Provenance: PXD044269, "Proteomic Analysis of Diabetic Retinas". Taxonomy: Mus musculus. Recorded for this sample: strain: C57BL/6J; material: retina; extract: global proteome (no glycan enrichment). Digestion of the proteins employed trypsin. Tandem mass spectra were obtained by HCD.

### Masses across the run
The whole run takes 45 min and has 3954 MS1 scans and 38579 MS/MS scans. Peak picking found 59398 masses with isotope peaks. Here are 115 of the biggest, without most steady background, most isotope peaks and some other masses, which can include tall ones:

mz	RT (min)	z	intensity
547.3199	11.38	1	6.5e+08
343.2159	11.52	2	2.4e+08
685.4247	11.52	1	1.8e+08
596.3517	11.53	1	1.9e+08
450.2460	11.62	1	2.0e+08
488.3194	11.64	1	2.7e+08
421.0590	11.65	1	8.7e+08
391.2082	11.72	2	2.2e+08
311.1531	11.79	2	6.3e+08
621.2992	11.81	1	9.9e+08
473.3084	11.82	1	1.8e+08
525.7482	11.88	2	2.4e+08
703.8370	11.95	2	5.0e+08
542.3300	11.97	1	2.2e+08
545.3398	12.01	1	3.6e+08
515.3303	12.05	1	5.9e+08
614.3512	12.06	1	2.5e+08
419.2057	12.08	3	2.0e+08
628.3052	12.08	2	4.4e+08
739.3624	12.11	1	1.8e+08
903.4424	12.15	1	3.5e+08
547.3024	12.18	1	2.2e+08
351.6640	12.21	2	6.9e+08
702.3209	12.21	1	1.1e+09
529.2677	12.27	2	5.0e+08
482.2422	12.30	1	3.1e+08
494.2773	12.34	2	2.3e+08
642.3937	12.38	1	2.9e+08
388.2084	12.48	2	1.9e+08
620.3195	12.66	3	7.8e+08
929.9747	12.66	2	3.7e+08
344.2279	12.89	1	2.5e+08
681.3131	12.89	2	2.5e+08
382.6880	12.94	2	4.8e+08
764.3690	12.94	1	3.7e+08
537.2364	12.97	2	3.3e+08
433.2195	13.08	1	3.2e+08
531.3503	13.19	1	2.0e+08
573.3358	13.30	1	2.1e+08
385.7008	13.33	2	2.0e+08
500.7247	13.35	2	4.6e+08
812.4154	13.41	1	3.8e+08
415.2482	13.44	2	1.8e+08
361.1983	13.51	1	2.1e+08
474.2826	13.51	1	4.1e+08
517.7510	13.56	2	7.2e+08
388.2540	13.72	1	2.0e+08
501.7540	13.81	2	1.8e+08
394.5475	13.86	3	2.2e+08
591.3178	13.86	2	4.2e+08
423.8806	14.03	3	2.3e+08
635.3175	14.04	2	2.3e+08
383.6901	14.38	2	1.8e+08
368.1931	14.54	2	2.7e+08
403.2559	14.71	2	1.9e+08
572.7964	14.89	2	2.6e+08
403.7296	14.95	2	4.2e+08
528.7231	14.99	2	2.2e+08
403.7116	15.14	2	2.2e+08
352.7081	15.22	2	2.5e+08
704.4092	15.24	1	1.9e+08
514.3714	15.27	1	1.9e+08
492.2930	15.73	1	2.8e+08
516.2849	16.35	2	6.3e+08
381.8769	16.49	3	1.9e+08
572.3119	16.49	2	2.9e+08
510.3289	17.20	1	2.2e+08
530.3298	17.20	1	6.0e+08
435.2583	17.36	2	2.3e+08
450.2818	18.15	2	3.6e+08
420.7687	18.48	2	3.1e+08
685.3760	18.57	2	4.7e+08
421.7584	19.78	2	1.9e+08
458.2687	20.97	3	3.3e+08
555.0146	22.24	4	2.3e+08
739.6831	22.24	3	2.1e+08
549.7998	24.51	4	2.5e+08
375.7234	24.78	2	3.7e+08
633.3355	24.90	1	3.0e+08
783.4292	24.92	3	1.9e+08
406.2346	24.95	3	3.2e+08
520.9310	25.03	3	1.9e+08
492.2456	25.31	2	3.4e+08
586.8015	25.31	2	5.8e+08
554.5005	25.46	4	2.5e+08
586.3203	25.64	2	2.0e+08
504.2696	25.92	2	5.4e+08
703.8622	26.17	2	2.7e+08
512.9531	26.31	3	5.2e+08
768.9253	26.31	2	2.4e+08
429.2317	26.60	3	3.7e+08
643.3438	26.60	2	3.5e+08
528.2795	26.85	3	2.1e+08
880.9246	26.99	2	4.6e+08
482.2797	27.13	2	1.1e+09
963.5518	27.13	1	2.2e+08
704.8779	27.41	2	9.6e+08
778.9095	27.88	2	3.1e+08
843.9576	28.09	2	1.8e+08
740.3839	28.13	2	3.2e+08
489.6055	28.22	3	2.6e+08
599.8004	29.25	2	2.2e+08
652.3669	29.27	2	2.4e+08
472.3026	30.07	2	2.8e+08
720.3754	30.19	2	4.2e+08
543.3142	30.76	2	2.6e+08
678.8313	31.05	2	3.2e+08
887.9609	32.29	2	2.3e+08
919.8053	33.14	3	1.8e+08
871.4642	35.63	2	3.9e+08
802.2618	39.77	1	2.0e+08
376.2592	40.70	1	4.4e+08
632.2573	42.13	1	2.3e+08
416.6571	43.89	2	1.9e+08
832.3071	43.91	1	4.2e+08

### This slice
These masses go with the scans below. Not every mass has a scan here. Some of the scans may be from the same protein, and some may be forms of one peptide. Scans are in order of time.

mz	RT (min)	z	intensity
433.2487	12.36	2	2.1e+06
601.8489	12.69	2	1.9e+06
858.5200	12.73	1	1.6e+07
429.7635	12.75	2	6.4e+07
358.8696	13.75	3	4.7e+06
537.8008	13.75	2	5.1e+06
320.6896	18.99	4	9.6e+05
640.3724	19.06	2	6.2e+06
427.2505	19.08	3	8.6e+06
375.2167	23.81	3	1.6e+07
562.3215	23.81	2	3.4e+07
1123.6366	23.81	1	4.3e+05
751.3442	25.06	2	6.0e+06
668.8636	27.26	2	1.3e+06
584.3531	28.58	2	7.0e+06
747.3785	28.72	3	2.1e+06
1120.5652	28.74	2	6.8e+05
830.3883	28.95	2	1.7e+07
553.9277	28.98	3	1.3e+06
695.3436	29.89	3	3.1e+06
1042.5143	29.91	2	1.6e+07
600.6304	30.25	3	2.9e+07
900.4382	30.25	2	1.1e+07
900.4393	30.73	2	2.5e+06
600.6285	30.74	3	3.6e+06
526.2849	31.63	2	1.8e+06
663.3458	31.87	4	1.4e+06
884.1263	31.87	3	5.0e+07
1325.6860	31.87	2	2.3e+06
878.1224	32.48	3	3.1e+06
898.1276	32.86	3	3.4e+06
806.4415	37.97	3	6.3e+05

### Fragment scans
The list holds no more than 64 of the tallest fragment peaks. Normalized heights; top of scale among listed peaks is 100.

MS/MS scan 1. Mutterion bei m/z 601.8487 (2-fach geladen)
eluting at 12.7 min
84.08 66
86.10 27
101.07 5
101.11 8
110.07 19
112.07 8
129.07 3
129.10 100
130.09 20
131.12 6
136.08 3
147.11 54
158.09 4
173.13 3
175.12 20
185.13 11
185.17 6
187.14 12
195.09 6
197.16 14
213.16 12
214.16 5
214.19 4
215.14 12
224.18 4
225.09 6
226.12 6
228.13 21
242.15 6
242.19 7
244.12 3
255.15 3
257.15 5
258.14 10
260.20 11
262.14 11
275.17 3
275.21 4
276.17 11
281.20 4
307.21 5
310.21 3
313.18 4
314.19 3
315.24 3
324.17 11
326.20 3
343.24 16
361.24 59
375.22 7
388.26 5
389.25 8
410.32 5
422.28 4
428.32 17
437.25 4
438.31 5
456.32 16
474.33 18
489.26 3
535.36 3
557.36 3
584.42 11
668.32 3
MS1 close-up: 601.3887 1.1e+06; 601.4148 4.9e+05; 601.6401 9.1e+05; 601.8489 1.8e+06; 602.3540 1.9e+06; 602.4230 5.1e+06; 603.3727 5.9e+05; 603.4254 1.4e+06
Best match: TN[+0.9840]KSHVIFKK [speculative, 30%]
Source protein: S-arrestin (Sag, P20443), if the peptide is right
What each peak is: 147.11 y1, 275.21 y2, 422.28 y3, 535.36 y4, 668.32 b6, 129.10 y1-H2O, 130.09 y1-NH3, 84.08 Imm-K-NH3, 86.10 Imm-L/I, 101.11 Imm-K, 110.07 Imm-H

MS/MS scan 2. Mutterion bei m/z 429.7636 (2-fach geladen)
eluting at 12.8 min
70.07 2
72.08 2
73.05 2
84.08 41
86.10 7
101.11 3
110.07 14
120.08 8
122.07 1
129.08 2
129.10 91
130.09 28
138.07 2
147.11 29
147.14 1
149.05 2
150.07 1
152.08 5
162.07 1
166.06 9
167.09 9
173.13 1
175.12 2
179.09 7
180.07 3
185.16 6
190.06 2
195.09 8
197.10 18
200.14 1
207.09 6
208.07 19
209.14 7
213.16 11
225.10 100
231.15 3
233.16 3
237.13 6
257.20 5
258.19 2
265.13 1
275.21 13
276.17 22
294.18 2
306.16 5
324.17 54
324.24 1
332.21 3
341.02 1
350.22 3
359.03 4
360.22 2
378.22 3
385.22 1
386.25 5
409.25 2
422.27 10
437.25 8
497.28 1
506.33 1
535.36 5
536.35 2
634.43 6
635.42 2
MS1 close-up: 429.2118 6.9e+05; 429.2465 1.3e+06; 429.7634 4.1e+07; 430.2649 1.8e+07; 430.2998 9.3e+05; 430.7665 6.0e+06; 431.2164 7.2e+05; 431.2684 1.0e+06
Best match: SHVIFKK [firm, 99%]
Source protein: S-arrestin (Sag, P20443)
What each peak is: 147.11 y1, 275.21 y2, 422.27 y3, 535.36 y4, 634.43 y5, 386.25 y6(2+), 225.10 b2, 324.17 b3, 437.25 b4, 129.10 y1-H2O, 130.09 y1-NH3, 257.20 y2-H2O, 207.09 b2-H2O, 306.16 b3-H2O, 197.10 a2, 409.25 a4, 185.16 internal VI-CO, 209.14 internal HV-CO, 213.16 internal VI, 237.13 internal HV, 276.17 internal FK, 350.22 internal HVI, 72.08 Imm-V, 84.08 Imm-K-NH3, 86.10 Imm-L/I, 101.11 Imm-K, 110.07 Imm-H, 120.08 Imm-F

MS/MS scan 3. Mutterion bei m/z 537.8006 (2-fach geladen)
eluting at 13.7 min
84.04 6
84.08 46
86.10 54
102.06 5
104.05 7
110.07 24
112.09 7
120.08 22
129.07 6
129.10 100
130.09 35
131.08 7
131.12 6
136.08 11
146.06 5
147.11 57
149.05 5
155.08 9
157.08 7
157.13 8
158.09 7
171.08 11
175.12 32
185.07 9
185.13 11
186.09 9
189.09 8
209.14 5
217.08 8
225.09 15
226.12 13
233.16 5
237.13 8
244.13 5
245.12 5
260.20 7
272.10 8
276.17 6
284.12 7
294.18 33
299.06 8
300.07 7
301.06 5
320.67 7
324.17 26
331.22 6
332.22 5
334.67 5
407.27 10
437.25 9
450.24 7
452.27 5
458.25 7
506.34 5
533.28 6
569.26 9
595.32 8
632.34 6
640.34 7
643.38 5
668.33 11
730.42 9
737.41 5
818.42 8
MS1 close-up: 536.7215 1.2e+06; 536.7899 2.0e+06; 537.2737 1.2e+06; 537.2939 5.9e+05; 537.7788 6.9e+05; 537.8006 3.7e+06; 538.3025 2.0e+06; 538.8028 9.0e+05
Best match: TN[+0.9840]KSHVIFK [firm, 98%]
Source protein: S-arrestin (Sag, P20443)
What each peak is: 147.11 y1, 294.18 y2, 407.27 y3, 506.34 y4, 643.38 y5, 730.42 y6, 217.08 b2, 569.26 b5, 668.33 b6, 334.67 b6(2+), 129.10 y1-H2O, 130.09 y1-NH3, 276.17 y2-H2O, 189.09 a2, 324.17 internal SHV, 437.25 internal SHVI, 84.08 Imm-K-NH3, 86.10 Imm-L/I, 110.07 Imm-H, 120.08 Imm-F

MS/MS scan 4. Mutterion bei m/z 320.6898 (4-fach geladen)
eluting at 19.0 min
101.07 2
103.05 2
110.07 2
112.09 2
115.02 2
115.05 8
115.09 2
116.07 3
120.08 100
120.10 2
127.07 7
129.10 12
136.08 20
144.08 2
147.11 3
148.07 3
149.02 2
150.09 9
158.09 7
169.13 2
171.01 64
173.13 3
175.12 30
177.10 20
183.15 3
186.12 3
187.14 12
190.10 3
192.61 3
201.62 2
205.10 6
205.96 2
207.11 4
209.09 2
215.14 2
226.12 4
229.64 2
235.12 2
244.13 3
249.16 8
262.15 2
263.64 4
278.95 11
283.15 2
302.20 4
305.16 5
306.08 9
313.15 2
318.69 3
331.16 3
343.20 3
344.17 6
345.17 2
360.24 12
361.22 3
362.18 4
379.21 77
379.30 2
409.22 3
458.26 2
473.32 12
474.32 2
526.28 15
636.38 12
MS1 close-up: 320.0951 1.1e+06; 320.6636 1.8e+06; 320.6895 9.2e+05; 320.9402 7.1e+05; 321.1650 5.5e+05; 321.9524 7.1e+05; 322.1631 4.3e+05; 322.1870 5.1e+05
Best match: DKSVTIYLGKR [firm, 99%]
Source protein: S-arrestin (Sag, P20443)
What each peak is: 175.12 y1, 360.24 y3, 473.32 y4, 636.38 y5, 318.69 y5(2+), 244.13 b2, 331.16 b3, 158.09 y1-NH3, 343.20 y3-NH3, 226.12 b2-H2O, 313.15 b3-H2O, 112.09 Imm-R-NH3, 136.08 Imm-Y

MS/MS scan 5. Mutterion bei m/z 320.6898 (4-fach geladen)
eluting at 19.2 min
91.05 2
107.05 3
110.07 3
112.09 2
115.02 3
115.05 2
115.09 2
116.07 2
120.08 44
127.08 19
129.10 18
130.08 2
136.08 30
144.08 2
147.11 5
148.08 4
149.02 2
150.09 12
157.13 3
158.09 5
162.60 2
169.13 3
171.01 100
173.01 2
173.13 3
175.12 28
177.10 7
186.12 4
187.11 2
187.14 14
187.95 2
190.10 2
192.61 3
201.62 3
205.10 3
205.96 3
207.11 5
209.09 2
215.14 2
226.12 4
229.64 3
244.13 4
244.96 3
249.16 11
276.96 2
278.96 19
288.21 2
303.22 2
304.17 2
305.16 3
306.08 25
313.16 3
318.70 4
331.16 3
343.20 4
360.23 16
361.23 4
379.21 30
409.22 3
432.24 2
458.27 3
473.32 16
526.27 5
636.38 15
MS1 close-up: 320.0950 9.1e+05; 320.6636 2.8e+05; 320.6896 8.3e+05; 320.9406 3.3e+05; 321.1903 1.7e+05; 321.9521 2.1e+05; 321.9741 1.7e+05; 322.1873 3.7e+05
Same precursor as scan 4 and at about the same time. Recurring here: scan 4's b2, b3, y1, y3, y4, y5 and y5(2+).
Best match: DKSVTIYLGKR [firm, 99%]
Source protein: S-arrestin (Sag, P20443)
What each peak is: 175.12 y1, 303.22 y2, 360.23 y3, 473.32 y4, 636.38 y5, 318.70 y5(2+), 244.13 b2, 331.16 b3, 158.09 y1-NH3, 343.20 y3-NH3, 226.12 b2-H2O, 313.16 b3-H2O, 112.09 Imm-R-NH3, 136.08 Imm-Y

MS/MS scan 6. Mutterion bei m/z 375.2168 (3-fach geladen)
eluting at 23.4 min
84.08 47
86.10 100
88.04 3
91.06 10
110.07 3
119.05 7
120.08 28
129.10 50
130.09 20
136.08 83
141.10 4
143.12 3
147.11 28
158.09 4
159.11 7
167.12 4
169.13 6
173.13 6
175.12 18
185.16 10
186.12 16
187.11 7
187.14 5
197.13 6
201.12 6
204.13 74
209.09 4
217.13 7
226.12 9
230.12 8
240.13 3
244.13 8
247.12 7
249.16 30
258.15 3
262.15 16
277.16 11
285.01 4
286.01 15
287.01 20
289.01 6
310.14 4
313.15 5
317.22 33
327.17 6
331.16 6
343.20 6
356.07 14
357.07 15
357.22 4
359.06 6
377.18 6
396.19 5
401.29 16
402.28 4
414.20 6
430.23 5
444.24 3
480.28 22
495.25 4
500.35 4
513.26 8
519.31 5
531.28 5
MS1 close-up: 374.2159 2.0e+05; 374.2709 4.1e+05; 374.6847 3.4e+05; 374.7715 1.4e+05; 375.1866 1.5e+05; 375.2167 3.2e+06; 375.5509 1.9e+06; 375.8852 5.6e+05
Against scan 4, this peptide measures about 156.10 Da lighter. The peaks in common include that scan's b2 and b3. Shifted by that mass: that scan's y3 to 204.13 (y2 here), y4 to 317.22 (y3 here), y5 to 480.28 (y4 here).
Best match: DKSVTIYLGK [firm, 99%]
Source protein: S-arrestin (Sag, P20443)
What each peak is: 147.11 y1, 204.13 y2, 317.22 y3, 159.11 y3(2+), 480.28 y4, 244.13 b2, 331.16 b3, 430.23 b4, 531.28 b5, 129.10 y1-H2O, 130.09 y1-NH3, 186.12 y2-H2O, 187.11 y2-NH3, 226.12 b2-H2O, 313.15 b3-H2O, 513.26 b5-H2O, 88.04 a1, 173.13 internal VT-CO, 201.12 internal VT, 249.16 internal IY-CO, 277.16 internal IY, 84.08 Imm-K-NH3, 86.10 Imm-L/I, 136.08 Imm-Y

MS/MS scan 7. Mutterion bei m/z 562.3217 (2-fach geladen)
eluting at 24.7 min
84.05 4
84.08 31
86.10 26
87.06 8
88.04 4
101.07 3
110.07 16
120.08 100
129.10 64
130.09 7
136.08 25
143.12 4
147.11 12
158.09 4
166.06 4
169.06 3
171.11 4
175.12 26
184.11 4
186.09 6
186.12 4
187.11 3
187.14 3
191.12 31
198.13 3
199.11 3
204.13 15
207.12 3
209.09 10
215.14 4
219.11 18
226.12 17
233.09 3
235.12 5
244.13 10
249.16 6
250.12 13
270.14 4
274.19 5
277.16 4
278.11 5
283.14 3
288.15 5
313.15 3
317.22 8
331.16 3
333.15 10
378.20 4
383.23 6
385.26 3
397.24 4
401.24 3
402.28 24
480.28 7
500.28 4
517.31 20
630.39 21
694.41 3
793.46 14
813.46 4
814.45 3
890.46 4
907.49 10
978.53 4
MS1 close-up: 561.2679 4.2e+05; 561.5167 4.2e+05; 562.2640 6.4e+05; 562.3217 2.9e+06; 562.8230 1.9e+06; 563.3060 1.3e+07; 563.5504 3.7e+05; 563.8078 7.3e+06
Same neutral mass as scan 6, at another charge. Recurring here: scan 6's b2, b3, y1, y2, y3 and y4.
Best match: DKSVTIYLGK [firm, 99%]
Source protein: S-arrestin (Sag, P20443)
What each peak is: 147.11 y1, 204.13 y2, 317.22 y3, 480.28 y4, 694.41 y6, 244.13 b2, 331.16 b3, 129.10 y1-H2O, 130.09 y1-NH3, 186.12 y2-H2O, 187.11 y2-NH3, 226.12 b2-H2O, 313.15 b3-H2O, 88.04 a1, 84.08 Imm-K-NH3, 86.10 Imm-L/I, 136.08 Imm-Y

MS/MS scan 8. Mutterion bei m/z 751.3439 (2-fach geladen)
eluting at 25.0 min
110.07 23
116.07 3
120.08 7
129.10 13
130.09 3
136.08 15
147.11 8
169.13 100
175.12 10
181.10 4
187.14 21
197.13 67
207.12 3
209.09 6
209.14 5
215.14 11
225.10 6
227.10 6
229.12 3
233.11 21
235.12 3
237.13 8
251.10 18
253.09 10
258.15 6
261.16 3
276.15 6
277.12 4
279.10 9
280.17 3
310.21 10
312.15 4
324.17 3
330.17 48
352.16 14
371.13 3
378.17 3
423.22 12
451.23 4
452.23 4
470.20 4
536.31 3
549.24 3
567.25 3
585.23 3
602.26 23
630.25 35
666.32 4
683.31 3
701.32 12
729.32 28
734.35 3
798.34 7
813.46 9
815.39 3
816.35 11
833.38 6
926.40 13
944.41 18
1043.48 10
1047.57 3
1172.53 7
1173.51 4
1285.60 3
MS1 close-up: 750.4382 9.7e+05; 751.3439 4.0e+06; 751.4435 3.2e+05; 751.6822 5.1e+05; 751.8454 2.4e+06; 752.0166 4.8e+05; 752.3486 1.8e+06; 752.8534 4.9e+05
Best match: DYVDHVSQVEPVD [firm, 99%]
Source protein: S-arrestin (Sag, P20443)
What each peak is: 233.11 y2, 330.17 y3, 279.10 b2, 378.17 b3, 630.25 b5, 729.32 b6, 816.35 b7, 944.41 b8, 1043.48 b9, 1172.53 b10, 312.15 y3-H2O, 798.34 b7-H2O, 926.40 b8-H2O, 251.10 a2, 602.26 a5, 701.32 a6, 324.17 internal HVS, 352.16 internal VDH, 451.23 internal VDHV, 452.23 internal HVSQ, 110.07 Imm-H, 136.08 Imm-Y

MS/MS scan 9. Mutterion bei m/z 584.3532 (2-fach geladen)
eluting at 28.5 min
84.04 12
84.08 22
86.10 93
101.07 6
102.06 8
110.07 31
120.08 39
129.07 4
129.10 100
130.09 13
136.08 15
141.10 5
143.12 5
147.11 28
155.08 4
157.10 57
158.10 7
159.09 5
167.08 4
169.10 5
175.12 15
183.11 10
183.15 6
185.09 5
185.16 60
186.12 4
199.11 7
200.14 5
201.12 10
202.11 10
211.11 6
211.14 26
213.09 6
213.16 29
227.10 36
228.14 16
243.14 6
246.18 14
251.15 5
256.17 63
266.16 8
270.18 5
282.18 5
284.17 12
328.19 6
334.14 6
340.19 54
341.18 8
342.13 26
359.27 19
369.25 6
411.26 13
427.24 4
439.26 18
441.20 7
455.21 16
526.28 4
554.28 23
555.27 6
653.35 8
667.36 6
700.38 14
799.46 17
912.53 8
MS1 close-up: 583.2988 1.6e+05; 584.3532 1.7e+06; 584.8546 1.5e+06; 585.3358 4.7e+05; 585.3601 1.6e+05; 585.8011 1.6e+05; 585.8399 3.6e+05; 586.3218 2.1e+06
Best match: GVVLVDPELVK [firm, 99%]
Source protein: S-arrestin (Sag, P20443)
What each peak is: 147.11 y1, 246.18 y2, 359.27 y3, 700.38 y6, 799.46 y7, 912.53 y8, 157.10 b2, 256.17 b3, 369.25 b4, 130.09 y1-NH3, 129.10 a2, 328.19 internal LVD, 340.19 internal PEL, 342.13 internal DPE, 439.26 internal PELV, 441.20 internal VDPE, 455.21 internal DPEL, 84.04 Imm-E-H2O, 84.08 Imm-K-NH3, 86.10 Imm-L/I, 102.06 Imm-E

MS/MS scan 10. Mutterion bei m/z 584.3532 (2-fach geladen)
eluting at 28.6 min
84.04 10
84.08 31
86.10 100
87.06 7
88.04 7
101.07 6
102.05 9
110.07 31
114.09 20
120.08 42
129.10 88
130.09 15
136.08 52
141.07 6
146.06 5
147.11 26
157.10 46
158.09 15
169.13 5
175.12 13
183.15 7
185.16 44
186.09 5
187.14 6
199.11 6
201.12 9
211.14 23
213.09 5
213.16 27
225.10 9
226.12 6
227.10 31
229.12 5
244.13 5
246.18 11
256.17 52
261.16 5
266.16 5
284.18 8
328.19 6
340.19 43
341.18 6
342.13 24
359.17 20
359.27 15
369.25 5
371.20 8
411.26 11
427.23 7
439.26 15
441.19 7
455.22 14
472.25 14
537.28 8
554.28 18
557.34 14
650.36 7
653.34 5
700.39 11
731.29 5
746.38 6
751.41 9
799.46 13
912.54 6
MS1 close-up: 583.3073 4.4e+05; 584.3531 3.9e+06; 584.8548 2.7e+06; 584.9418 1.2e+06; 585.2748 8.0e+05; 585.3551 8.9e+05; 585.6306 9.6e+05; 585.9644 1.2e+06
The same precursor as scan 9 and at about the same time. Shared peaks include scan 9's b3, b4, y1, y2, y3, y6, y7 and y8.
Best match: GVVLVDPELVK [firm, 99%]
Source protein: S-arrestin (Sag, P20443)
What each peak is: 147.11 y1, 246.18 y2, 359.27 y3, 700.39 y6, 799.46 y7, 912.54 y8, 157.10 b2, 256.17 b3, 369.25 b4, 130.09 y1-NH3, 284.18 y5-H2O(2+), 129.10 a2, 328.19 internal LVD, 340.19 internal PEL, 342.13 internal DPE, 439.26 internal PELV, 455.22 internal DPEL, 84.04 Imm-E-H2O, 84.08 Imm-K-NH3, 86.10 Imm-L/I, 88.04 Imm-D, 102.05 Imm-E

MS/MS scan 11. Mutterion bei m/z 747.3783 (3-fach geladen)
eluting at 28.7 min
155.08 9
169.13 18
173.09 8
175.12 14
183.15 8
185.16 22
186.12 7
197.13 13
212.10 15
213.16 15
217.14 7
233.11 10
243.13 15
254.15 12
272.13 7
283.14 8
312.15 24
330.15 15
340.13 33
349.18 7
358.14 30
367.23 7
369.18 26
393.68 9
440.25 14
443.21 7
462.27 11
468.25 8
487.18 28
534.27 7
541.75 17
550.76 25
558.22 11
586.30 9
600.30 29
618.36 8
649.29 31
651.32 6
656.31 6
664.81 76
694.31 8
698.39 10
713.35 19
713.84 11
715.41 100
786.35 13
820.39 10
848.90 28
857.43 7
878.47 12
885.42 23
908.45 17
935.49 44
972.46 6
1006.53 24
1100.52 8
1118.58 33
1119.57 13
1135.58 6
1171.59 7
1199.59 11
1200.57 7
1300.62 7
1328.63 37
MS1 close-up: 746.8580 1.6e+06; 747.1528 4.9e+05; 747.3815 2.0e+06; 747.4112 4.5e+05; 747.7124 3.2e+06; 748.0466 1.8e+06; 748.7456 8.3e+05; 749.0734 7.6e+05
Best match: RDYVDHVSQVEPVDGVVLVD [firm, 99%]
Source protein: S-arrestin (Sag, P20443)
What each peak is: 233.11 y2, 534.27 b4, 649.29 b5, 786.35 b6, 393.68 b6(2+), 885.42 b7, 443.21 b7(2+), 972.46 b8, 1100.52 b9, 550.76 b9(2+), 1199.59 b10, 600.30 b10(2+), 1328.63 b11, 664.81 b11(2+), 713.35 b12(2+), 820.39 b14(2+), 848.90 b15(2+), 541.75 b9-H2O(2+), 857.43 a7, 1171.59 a10, 369.18 internal PVDG, 468.25 internal PVDGV

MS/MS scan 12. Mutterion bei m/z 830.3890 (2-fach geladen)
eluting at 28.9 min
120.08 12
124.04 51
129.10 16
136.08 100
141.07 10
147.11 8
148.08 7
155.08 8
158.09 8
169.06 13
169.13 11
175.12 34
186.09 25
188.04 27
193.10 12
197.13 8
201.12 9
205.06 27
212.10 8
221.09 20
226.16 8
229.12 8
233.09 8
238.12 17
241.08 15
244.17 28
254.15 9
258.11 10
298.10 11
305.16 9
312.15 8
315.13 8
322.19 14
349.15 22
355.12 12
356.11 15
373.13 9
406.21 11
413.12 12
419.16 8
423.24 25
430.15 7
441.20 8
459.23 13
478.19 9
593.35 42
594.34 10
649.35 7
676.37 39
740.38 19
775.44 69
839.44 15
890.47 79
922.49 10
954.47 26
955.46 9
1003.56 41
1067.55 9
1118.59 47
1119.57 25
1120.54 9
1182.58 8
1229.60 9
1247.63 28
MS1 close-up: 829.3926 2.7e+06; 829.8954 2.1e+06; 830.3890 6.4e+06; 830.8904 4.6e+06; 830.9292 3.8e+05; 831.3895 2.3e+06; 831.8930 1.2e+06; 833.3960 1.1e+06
Best match: YGQEDIDVM[+15.9949]GLTFR [firm, 99%]
Source protein: S-arrestin (Sag, P20443)
What each peak is: 175.12 y1, 322.19 y2, 423.24 y3, 593.35 y5, 740.38 y6, 839.44 y7, 954.47 y8, 1067.55 y9, 1182.58 y10, 221.09 b2, 349.15 b3, 478.19 b4, 158.09 y1-NH3, 305.16 y2-NH3, 406.21 y3-NH3, 676.37 y6-CH4SO, 775.44 y7-CH4SO, 890.47 y8-CH4SO, 1003.56 y9-CH4SO, 1118.59 y10-CH4SO, 1247.63 y11-CH4SO, 193.10 a2, 315.13 internal GQE, 373.13 internal QED, 419.16 internal DVM[+15.9949]G, 120.08 Imm-F, 136.08 Imm-Y

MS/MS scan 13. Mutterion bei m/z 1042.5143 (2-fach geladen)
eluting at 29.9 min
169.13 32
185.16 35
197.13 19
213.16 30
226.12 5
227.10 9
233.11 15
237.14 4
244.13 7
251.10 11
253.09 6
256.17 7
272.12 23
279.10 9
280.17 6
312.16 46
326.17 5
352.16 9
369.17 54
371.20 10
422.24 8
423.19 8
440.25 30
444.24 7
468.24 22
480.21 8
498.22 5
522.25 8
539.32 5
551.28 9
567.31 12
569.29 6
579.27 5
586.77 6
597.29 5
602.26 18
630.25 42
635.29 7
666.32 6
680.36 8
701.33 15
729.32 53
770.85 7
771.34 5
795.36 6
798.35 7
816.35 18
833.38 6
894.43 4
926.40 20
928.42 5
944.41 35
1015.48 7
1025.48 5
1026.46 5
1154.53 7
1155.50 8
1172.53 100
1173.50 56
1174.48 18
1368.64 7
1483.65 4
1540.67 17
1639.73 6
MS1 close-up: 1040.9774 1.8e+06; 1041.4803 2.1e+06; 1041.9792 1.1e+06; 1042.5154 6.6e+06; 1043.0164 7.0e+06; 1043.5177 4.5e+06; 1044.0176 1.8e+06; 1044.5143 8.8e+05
Compared with scan 11, the neutral mass is about 156.10 Da lighter. The peaks in common include scan 11's y2. Moved by the same mass, divided by the ion's charge: scan 11's b6 to 630.25 (b5 here), b7 to 729.32 (b6 here), b8 to 816.35 (b7 here), b9 to 944.41 (b8 here), b10(2+) to 522.25 (b9(2+) here).
Best match: DYVDHVSQVEPVDGVVLVD [firm, 99%]
Source protein: S-arrestin (Sag, P20443)
What each peak is: 233.11 y2, 279.10 b2, 630.25 b5, 729.32 b6, 816.35 b7, 944.41 b8, 522.25 b9(2+), 1172.53 b10, 586.77 b10(2+), 635.29 b11(2+), 1368.64 b12, 1483.65 b13, 1540.67 b14, 770.85 b14(2+), 1639.73 b15, 798.35 b7-H2O, 926.40 b8-H2O, 1025.48 b9-H2O, 1026.46 b9-NH3, 1154.53 b10-H2O, 1155.50 b10-NH3, 251.10 a2, 602.26 a5, 701.33 a6, 169.13 internal PV-CO, 185.16 internal VL-CO, 197.13 internal PV, 213.16 internal VL, 227.10 internal EP, 237.14 internal HV, 253.09 internal DH, 256.17 internal GVV, 272.12 internal VDG, 312.16 internal PVD, 326.17 internal VEP, 352.16 internal VDH, 369.17 internal PVDG, 371.20 internal VDGV, 468.24 internal PVDGV, 567.31 internal PVDGVV

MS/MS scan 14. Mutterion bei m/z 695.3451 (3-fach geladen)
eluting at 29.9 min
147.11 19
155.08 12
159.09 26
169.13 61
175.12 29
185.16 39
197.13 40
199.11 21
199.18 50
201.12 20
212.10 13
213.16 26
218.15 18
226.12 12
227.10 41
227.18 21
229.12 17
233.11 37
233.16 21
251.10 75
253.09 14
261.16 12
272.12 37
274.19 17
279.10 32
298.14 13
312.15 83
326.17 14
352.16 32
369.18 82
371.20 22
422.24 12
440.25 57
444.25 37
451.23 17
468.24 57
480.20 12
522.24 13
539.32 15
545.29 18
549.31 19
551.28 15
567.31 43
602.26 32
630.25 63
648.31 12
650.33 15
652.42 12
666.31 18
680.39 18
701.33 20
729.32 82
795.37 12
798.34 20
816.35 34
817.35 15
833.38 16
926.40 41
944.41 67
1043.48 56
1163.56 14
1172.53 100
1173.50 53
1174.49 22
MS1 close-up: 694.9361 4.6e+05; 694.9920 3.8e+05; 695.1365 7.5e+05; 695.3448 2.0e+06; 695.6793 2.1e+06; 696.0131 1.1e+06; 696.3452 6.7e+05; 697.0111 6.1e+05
Same neutral mass as scan 13, in a different charge state and at about the same time. Shared peaks include that scan's b2, b5, b6, b7, b8, b9(2+), b10 and y2.
Best match: DYVDHVSQVEPVDGVVLVD [good, 90%]
Source protein: S-arrestin (Sag, P20443)
What each peak is: 233.11 y2, 279.10 b2, 630.25 b5, 729.32 b6, 816.35 b7, 944.41 b8, 1043.48 b9, 522.24 b9(2+), 1172.53 b10, 798.34 b7-H2O, 926.40 b8-H2O, 251.10 a2, 602.26 a5, 701.33 a6, 272.12 internal VDG, 312.15 internal PVD, 326.17 internal VEP, 352.16 internal VDH, 369.18 internal PVDG, 451.23 internal VDHV, 468.24 internal PVDGV, 567.31 internal PVDGVV

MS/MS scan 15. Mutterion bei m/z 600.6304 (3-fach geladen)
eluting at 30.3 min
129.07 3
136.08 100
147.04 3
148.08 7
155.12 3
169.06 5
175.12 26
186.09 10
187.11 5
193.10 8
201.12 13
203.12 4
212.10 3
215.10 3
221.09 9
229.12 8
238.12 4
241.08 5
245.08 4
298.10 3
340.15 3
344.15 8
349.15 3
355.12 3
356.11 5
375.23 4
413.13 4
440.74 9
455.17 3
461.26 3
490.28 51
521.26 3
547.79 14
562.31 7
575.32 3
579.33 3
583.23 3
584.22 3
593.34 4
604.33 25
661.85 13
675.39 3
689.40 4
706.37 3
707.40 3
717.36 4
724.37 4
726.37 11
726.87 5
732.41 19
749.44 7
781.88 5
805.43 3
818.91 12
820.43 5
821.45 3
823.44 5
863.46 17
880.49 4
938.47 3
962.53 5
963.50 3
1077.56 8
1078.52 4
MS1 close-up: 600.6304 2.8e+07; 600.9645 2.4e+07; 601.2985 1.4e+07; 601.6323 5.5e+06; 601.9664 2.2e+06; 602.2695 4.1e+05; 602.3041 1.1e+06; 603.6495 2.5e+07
Against scan 12, this peptide measures about 140.11 Da heavier. Shared peaks include that scan's b2, b3 and y1. Moved by the same mass: scan 12's y6 to 880.49 (y7 here).
Best match: YGQEDIDVMGLTFRR [firm, 99%]
Source protein: S-arrestin (Sag, P20443)
What each peak is: 175.12 y1, 579.33 y4, 749.44 y6, 375.23 y6(2+), 880.49 y7, 440.74 y7(2+), 490.28 y8(2+), 547.79 y9(2+), 604.33 y10(2+), 661.85 y11(2+), 726.37 y12(2+), 818.91 y14(2+), 221.09 b2, 349.15 b3, 461.26 y3-NH3, 562.31 y4-NH3, 675.39 y5-NH3, 732.41 y6-NH3, 863.46 y7-NH3, 962.53 y8-NH3, 1077.56 y9-NH3, 717.36 y12-H2O(2+), 781.88 y13-NH3(2+), 193.10 a2, 186.09 internal GQ, 187.11 internal DV-CO, 201.12 internal DI-CO, 215.10 internal DV, 229.12 internal DI, 245.08 internal ED, 344.15 internal DID, 136.08 Imm-Y

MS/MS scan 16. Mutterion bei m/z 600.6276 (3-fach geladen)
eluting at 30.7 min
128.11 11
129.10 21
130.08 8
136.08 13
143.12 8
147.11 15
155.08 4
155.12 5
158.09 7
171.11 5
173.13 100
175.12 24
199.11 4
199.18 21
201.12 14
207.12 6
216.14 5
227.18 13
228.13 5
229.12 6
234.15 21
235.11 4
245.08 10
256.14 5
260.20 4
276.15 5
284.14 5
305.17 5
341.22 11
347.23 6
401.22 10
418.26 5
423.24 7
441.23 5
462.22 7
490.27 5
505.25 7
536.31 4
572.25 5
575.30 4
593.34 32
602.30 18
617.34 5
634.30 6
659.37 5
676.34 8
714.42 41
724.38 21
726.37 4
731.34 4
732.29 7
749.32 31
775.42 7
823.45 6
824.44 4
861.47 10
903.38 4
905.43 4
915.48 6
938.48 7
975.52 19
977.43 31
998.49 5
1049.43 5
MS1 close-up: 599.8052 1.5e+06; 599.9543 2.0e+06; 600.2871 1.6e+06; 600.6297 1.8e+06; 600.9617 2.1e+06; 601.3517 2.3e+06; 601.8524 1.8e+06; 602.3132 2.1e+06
Relative to scan 12, the neutral mass is about 140.10 Da heavier. Recurring here: scan 12's y1, y3 and y5.
Best match: RYGQEDIDVMGLTFR [firm, 99%]
Source protein: S-arrestin (Sag, P20443)
What each peak is: 175.12 y1, 423.24 y3, 536.31 y4, 593.34 y5, 724.38 y6, 823.45 y7, 938.48 y8, 505.25 b4, 634.30 b5, 749.32 b6, 977.43 b8, 158.09 y1-NH3, 732.29 b6-NH3, 731.34 b13-NH3(2+), 401.22 internal VMGL, 136.08 Imm-Y

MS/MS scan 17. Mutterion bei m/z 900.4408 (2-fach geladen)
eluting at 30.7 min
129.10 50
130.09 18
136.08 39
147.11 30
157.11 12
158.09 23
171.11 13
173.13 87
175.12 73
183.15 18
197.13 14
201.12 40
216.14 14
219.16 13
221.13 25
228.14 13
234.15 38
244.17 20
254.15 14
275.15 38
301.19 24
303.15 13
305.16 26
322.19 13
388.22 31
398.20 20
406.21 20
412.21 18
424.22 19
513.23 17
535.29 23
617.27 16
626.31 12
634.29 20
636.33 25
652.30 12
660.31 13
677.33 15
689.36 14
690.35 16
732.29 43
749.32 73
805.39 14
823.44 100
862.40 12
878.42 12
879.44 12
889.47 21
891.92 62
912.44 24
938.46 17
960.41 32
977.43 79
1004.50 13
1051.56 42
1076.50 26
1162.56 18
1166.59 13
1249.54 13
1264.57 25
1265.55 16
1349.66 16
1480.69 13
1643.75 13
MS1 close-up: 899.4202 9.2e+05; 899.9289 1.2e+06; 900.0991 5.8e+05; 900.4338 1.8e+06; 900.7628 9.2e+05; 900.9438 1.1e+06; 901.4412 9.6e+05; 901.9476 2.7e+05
The same neutral mass as scan 16, at another charge and at about the same time. Shared peaks include that scan's b5, b6, b8, y1 and y7.
Best match: RYGQEDIDVMGLTFR [firm, 99%]
Source protein: S-arrestin (Sag, P20443)
What each peak is: 175.12 y1, 322.19 y2, 823.44 y7, 938.46 y8, 1051.56 y9, 1166.59 y10, 1480.69 y13, 1643.75 y14, 634.29 b5, 749.32 b6, 862.40 b7, 977.43 b8, 1076.50 b9, 1264.57 b11, 157.11 y1-H2O, 158.09 y1-NH3, 305.16 y2-NH3, 406.21 y3-NH3, 303.15 b2-NH3, 617.27 b5-NH3, 732.29 b6-NH3, 960.41 b8-NH3, 891.92 parent-NH3(2+), 171.11 internal GL, 136.08 Imm-Y

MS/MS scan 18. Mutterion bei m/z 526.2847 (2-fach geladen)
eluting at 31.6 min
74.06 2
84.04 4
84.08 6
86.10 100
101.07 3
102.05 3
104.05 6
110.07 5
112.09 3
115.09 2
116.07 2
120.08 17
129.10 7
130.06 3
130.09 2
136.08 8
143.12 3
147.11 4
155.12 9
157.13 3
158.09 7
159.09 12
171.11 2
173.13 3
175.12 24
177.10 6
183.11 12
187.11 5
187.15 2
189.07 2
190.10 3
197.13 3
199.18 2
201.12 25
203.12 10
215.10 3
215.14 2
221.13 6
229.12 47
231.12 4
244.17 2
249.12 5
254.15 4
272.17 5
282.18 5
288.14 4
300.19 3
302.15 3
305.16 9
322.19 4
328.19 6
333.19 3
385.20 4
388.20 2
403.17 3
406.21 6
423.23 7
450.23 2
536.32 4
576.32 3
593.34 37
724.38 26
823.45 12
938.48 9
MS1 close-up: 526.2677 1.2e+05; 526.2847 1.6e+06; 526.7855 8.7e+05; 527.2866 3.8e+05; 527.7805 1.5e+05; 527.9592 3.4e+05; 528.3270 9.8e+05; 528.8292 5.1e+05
Against scan 16, this peptide measures about 748.31 Da lighter. The peaks in common include that scan's y1, y3, y4, y5, y6, y7 and y8.
Best match: IDVMGLTFR [firm, 99%]
Source protein: S-arrestin (Sag, P20443)
What each peak is: 175.12 y1, 322.19 y2, 423.23 y3, 536.32 y4, 593.34 y5, 724.38 y6, 823.45 y7, 938.48 y8, 229.12 b2, 328.19 b3, 158.09 y1-NH3, 305.16 y2-NH3, 406.21 y3-NH3, 576.32 y5-NH3, 201.12 a2, 143.12 internal GL-CO, 171.11 internal GL, 187.15 internal LT-CO, 189.07 internal MG, 197.13 internal LT-H2O, 203.12 internal VM-CO, 215.14 internal LT, 231.12 internal VM, 288.14 internal VMG, 302.15 internal MGL, 74.06 Imm-T, 86.10 Imm-L/I, 104.05 Imm-M, 112.09 Imm-R-NH3, 120.08 Imm-F

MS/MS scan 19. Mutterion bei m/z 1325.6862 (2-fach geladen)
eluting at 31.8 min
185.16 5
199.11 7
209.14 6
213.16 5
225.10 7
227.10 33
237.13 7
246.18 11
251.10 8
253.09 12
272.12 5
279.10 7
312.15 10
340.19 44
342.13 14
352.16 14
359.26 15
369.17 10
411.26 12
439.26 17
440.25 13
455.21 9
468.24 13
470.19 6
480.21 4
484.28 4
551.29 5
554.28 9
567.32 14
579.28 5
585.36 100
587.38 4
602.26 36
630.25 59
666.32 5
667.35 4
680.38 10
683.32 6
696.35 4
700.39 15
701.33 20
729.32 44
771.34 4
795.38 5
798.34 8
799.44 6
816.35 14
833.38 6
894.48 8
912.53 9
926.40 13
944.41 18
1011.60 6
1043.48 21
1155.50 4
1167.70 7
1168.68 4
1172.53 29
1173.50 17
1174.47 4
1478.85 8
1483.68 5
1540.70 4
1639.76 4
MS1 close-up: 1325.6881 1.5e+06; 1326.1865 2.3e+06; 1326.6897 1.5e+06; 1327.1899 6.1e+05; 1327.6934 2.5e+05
Compared with scan 13, the neutral mass is about 566.34 Da heavier. Recurring here: scan 13's b5, b6, b7, b8, b10, b13, b14 and b15.
Best match: DYVDHVSQVEPVDGVVLVDPELVK [firm, 99%]
Source protein: S-arrestin (Sag, P20443)
What each peak is: 246.18 y2, 359.26 y3, 585.36 y5, 700.39 y6, 912.53 y8, 1011.60 y9, 1167.70 y11, 1478.85 y14, 279.10 b2, 630.25 b5, 729.32 b6, 816.35 b7, 944.41 b8, 1043.48 b9, 1172.53 b10, 1483.68 b13, 1540.70 b14, 1639.76 b15, 798.34 b7-H2O, 926.40 b8-H2O, 1155.50 b10-NH3, 251.10 a2, 602.26 a5, 185.16 internal VL-CO, 199.11 internal EP-CO, 209.14 internal HV-CO, 213.16 internal VL, 225.10 internal DH-CO, 227.10 internal EP, 237.13 internal HV, 253.09 internal DH, 272.12 internal VDG, 340.19 internal PEL, 342.13 internal DPE, 352.16 internal VDH, 455.21 internal DPEL

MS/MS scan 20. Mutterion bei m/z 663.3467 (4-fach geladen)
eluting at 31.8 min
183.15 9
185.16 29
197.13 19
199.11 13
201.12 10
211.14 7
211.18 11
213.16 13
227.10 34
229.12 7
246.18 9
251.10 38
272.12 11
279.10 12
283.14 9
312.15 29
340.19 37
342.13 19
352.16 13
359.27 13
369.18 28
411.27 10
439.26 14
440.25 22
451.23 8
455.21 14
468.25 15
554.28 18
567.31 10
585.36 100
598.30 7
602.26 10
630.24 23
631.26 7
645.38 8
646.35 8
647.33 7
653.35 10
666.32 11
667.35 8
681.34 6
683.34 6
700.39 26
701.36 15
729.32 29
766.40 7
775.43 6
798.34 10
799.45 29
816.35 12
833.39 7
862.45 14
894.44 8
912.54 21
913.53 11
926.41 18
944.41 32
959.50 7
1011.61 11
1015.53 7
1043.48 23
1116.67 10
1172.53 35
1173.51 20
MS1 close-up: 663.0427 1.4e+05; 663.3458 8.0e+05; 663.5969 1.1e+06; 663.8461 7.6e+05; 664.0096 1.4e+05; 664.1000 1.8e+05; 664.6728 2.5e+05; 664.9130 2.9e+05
Same neutral mass as scan 19, at another charge and at about the same time. The peaks in common include scan 19's b9, b10, y2, y3, y5, y6, y8 and y9.
Best match: DYVDHVSQVEPVDGVVLVDPELVK [firm, 99%]
Source protein: S-arrestin (Sag, P20443)
What each peak is: 246.18 y2, 359.27 y3, 585.36 y5, 700.39 y6, 799.45 y7, 912.54 y8, 1011.61 y9, 279.10 b2, 630.24 b5, 729.32 b6, 816.35 b7, 944.41 b8, 1043.48 b9, 1172.53 b10, 798.34 b7-H2O, 926.41 b8-H2O, 251.10 a2, 602.26 a5, 185.16 internal VL-CO, 197.13 internal PV, 199.11 internal EP-CO, 201.12 internal VE-CO, 213.16 internal VL, 227.10 internal EP, 229.12 internal VE, 312.15 internal PVD, 340.19 internal PEL, 352.16 internal VDH, 369.18 internal PVDG, 439.26 internal PELV, 451.23 internal VDHV, 455.21 internal DPEL, 567.31 internal PVDGVV

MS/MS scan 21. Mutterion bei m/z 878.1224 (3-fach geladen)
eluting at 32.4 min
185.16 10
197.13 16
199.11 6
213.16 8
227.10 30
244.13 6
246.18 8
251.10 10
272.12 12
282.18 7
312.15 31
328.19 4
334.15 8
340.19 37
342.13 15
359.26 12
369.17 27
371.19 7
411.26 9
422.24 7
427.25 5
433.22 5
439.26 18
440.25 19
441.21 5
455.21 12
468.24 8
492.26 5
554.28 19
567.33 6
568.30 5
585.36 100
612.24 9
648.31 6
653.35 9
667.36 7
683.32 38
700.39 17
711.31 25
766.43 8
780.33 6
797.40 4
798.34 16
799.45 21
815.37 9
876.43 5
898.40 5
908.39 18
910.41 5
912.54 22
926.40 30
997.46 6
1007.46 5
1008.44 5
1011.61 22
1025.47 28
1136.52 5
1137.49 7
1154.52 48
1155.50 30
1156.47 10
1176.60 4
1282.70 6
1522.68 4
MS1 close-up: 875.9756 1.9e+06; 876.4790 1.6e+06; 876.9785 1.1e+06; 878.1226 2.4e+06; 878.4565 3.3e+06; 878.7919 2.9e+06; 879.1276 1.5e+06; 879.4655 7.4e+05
Best match: D[-18.0106]YVDHVSQVEPVDGVVLVDPELVK [tentative, 45%]; DYVD[-18.0106]HVSQVEPVDGVVLVDPELVK [tentative, 40%]
The doubt is over which residue is modified.
Source protein: S-arrestin (Sag, P20443)
What each peak is (top candidate): 246.18 y2, 359.26 y3, 585.36 y5, 700.39 y6, 799.45 y7, 912.54 y8, 1011.61 y9, 612.24 b5, 711.31 b6, 798.34 b7, 926.40 b8, 1025.47 b9, 1154.52 b10, 1522.68 b14, 780.33 b7-H2O, 908.39 b8-H2O, 1007.46 b9-H2O, 1008.44 b9-NH3, 1137.49 b10-NH3, 683.32 a6, 898.40 a8, 185.16 internal VL-CO, 197.13 internal PV, 199.11 internal EP-CO, 213.16 internal VL, 227.10 internal EP, 272.12 internal VDG, 312.15 internal PVD, 328.19 internal LVD, 340.19 internal PEL, 369.17 internal PVDG, 371.19 internal VDGV, 439.26 internal PELV, 455.21 internal DPEL

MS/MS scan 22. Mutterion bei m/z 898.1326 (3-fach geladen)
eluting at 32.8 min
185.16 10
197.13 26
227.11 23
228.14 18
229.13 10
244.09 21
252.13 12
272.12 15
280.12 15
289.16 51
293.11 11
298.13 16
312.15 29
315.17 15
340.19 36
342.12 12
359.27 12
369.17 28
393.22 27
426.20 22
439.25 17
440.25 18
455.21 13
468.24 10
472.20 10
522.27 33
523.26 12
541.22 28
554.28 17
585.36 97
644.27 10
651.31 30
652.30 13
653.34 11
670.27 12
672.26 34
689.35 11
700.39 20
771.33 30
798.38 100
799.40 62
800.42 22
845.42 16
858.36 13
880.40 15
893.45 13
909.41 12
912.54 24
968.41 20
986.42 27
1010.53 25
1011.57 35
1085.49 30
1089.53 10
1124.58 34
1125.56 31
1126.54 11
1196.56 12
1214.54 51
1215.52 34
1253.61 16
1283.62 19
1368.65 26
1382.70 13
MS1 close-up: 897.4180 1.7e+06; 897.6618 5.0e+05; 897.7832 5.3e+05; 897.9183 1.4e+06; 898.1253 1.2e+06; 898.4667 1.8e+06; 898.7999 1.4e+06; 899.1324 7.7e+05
Best match: [+42.0106]-DYVDHVSQVEPVDGVVLVDPELVK [speculative, 30%]
Source protein: S-arrestin (Sag, P20443), if the peptide is right
What each peak is: 359.27 y3, 585.36 y5, 700.39 y6, 912.54 y8, 672.26 b5, 771.33 b6, 858.36 b7, 986.42 b8, 1085.49 b9, 1214.54 b10, 968.41 b8-H2O, 293.11 a2, 644.27 a5, 272.12 internal VDG, 312.15 internal PVD, 315.17 internal VSQ, 340.19 internal PEL, 369.17 internal PVDG, 439.25 internal PELV, 455.21 internal DPEL, 468.24 internal PVDGV

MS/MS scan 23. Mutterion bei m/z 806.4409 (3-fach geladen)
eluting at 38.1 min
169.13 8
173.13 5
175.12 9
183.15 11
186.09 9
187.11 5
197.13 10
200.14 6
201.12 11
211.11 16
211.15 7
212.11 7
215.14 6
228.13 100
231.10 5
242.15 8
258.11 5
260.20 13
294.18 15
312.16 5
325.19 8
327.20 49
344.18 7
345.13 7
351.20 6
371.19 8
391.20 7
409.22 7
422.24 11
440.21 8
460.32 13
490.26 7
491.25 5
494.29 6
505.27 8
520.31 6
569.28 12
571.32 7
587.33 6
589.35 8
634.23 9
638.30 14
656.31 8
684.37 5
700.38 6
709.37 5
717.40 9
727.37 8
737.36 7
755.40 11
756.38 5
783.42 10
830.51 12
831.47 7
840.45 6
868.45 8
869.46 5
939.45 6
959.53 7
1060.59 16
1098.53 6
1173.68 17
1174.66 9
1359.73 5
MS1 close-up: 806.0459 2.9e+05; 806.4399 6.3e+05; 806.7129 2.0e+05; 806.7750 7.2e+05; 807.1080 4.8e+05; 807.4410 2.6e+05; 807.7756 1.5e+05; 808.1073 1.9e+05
Best match: VQVYPPVGAM[+15.9949]SVLTQ[+0.9840]LQESLLK [fair, 80%]; VQVYPPVGAM[+15.9949]SVLTQLQ[+0.9840]ESLLK [speculative, 20%]
The doubt is over which residue is modified.
Source protein: S-arrestin (Sag, P20443)
What each peak is (top candidate): 260.20 y2, 589.35 y5, 830.51 y7, 959.53 y8, 1060.59 y9, 1173.68 y10, 228.13 b2, 327.20 b3, 490.26 b4, 587.33 b5, 684.37 b6, 840.45 b8, 700.38 y6-NH3, 211.11 b2-NH3, 200.14 a2, 169.13 internal PV-CO, 173.13 internal SL-CO, 197.13 internal PV, 201.12 internal SL, 215.14 internal LT, 242.15 internal LQ, 258.11 internal QE, 294.18 internal PPV, 325.19 internal PVGA, 344.18 internal LTQ[+0.9840], 351.20 internal PPVG, 371.19 internal Q[+0.9840]LQ, 391.20 internal QVY, 422.24 internal PPVGA

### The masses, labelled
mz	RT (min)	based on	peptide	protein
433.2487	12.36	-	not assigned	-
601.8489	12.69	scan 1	TN[+0.9840]KSHVIFKK (only a guess)	Sag, if the peptide is right
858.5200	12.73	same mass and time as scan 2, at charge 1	SHVIFKK	Sag
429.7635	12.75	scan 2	SHVIFKK	Sag
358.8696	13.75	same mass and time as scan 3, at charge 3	TN[+0.9840]KSHVIFK	Sag
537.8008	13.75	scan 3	TN[+0.9840]KSHVIFK	Sag
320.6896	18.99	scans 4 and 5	DKSVTIYLGKR	Sag
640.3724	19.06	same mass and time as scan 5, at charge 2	DKSVTIYLGKR	Sag
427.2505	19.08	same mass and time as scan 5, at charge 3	DKSVTIYLGKR	Sag
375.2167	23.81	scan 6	DKSVTIYLGK	Sag
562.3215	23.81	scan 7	DKSVTIYLGK	Sag
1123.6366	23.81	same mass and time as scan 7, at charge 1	DKSVTIYLGK	Sag
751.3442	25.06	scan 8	DYVDHVSQVEPVD	Sag
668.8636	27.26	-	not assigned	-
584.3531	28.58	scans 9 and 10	GVVLVDPELVK	Sag
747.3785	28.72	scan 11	RDYVDHVSQVEPVDGVVLVD	Sag
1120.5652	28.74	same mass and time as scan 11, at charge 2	RDYVDHVSQVEPVDGVVLVD	Sag
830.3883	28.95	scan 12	YGQEDIDVM[+15.9949]GLTFR	Sag
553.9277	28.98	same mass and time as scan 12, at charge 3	YGQEDIDVM[+15.9949]GLTFR	Sag
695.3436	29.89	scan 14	DYVDHVSQVEPVDGVVLVD	Sag
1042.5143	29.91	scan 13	DYVDHVSQVEPVDGVVLVD	Sag
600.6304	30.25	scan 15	YGQEDIDVMGLTFRR	Sag
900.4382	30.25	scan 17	RYGQEDIDVMGLTFR	Sag
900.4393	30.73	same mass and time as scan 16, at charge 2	RYGQEDIDVMGLTFR	Sag
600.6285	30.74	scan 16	RYGQEDIDVMGLTFR	Sag
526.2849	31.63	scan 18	IDVMGLTFR	Sag
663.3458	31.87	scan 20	DYVDHVSQVEPVDGVVLVDPELVK	Sag
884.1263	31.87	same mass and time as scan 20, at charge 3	DYVDHVSQVEPVDGVVLVDPELVK	Sag
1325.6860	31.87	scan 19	DYVDHVSQVEPVDGVVLVDPELVK	Sag
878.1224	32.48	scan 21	D[-18.0106]YVDHVSQVEPVDGVVLVDPELVK (site uncertain)	Sag
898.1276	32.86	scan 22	[+42.0106]-DYVDHVSQVEPVDGVVLVDPELVK (only a guess)	Sag, if the peptide is right
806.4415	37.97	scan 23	VQVYPPVGAM[+15.9949]SVLTQ[+0.9840]LQESLLK (site uncertain)	Sag

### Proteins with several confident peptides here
- Scans 2, 3, 4, 5, 6, 7, 8, 9, 10, 11, 12, 13, 14, 15, 16, 17, 18, 19, 20, 21 and 23: 14 peptides of S-arrestin (Sag, P20443). These scans cover residues 7-16, 20-54, 67-82 and 89-110 of its 403 residues. Scans 1 and 22 may belong here too.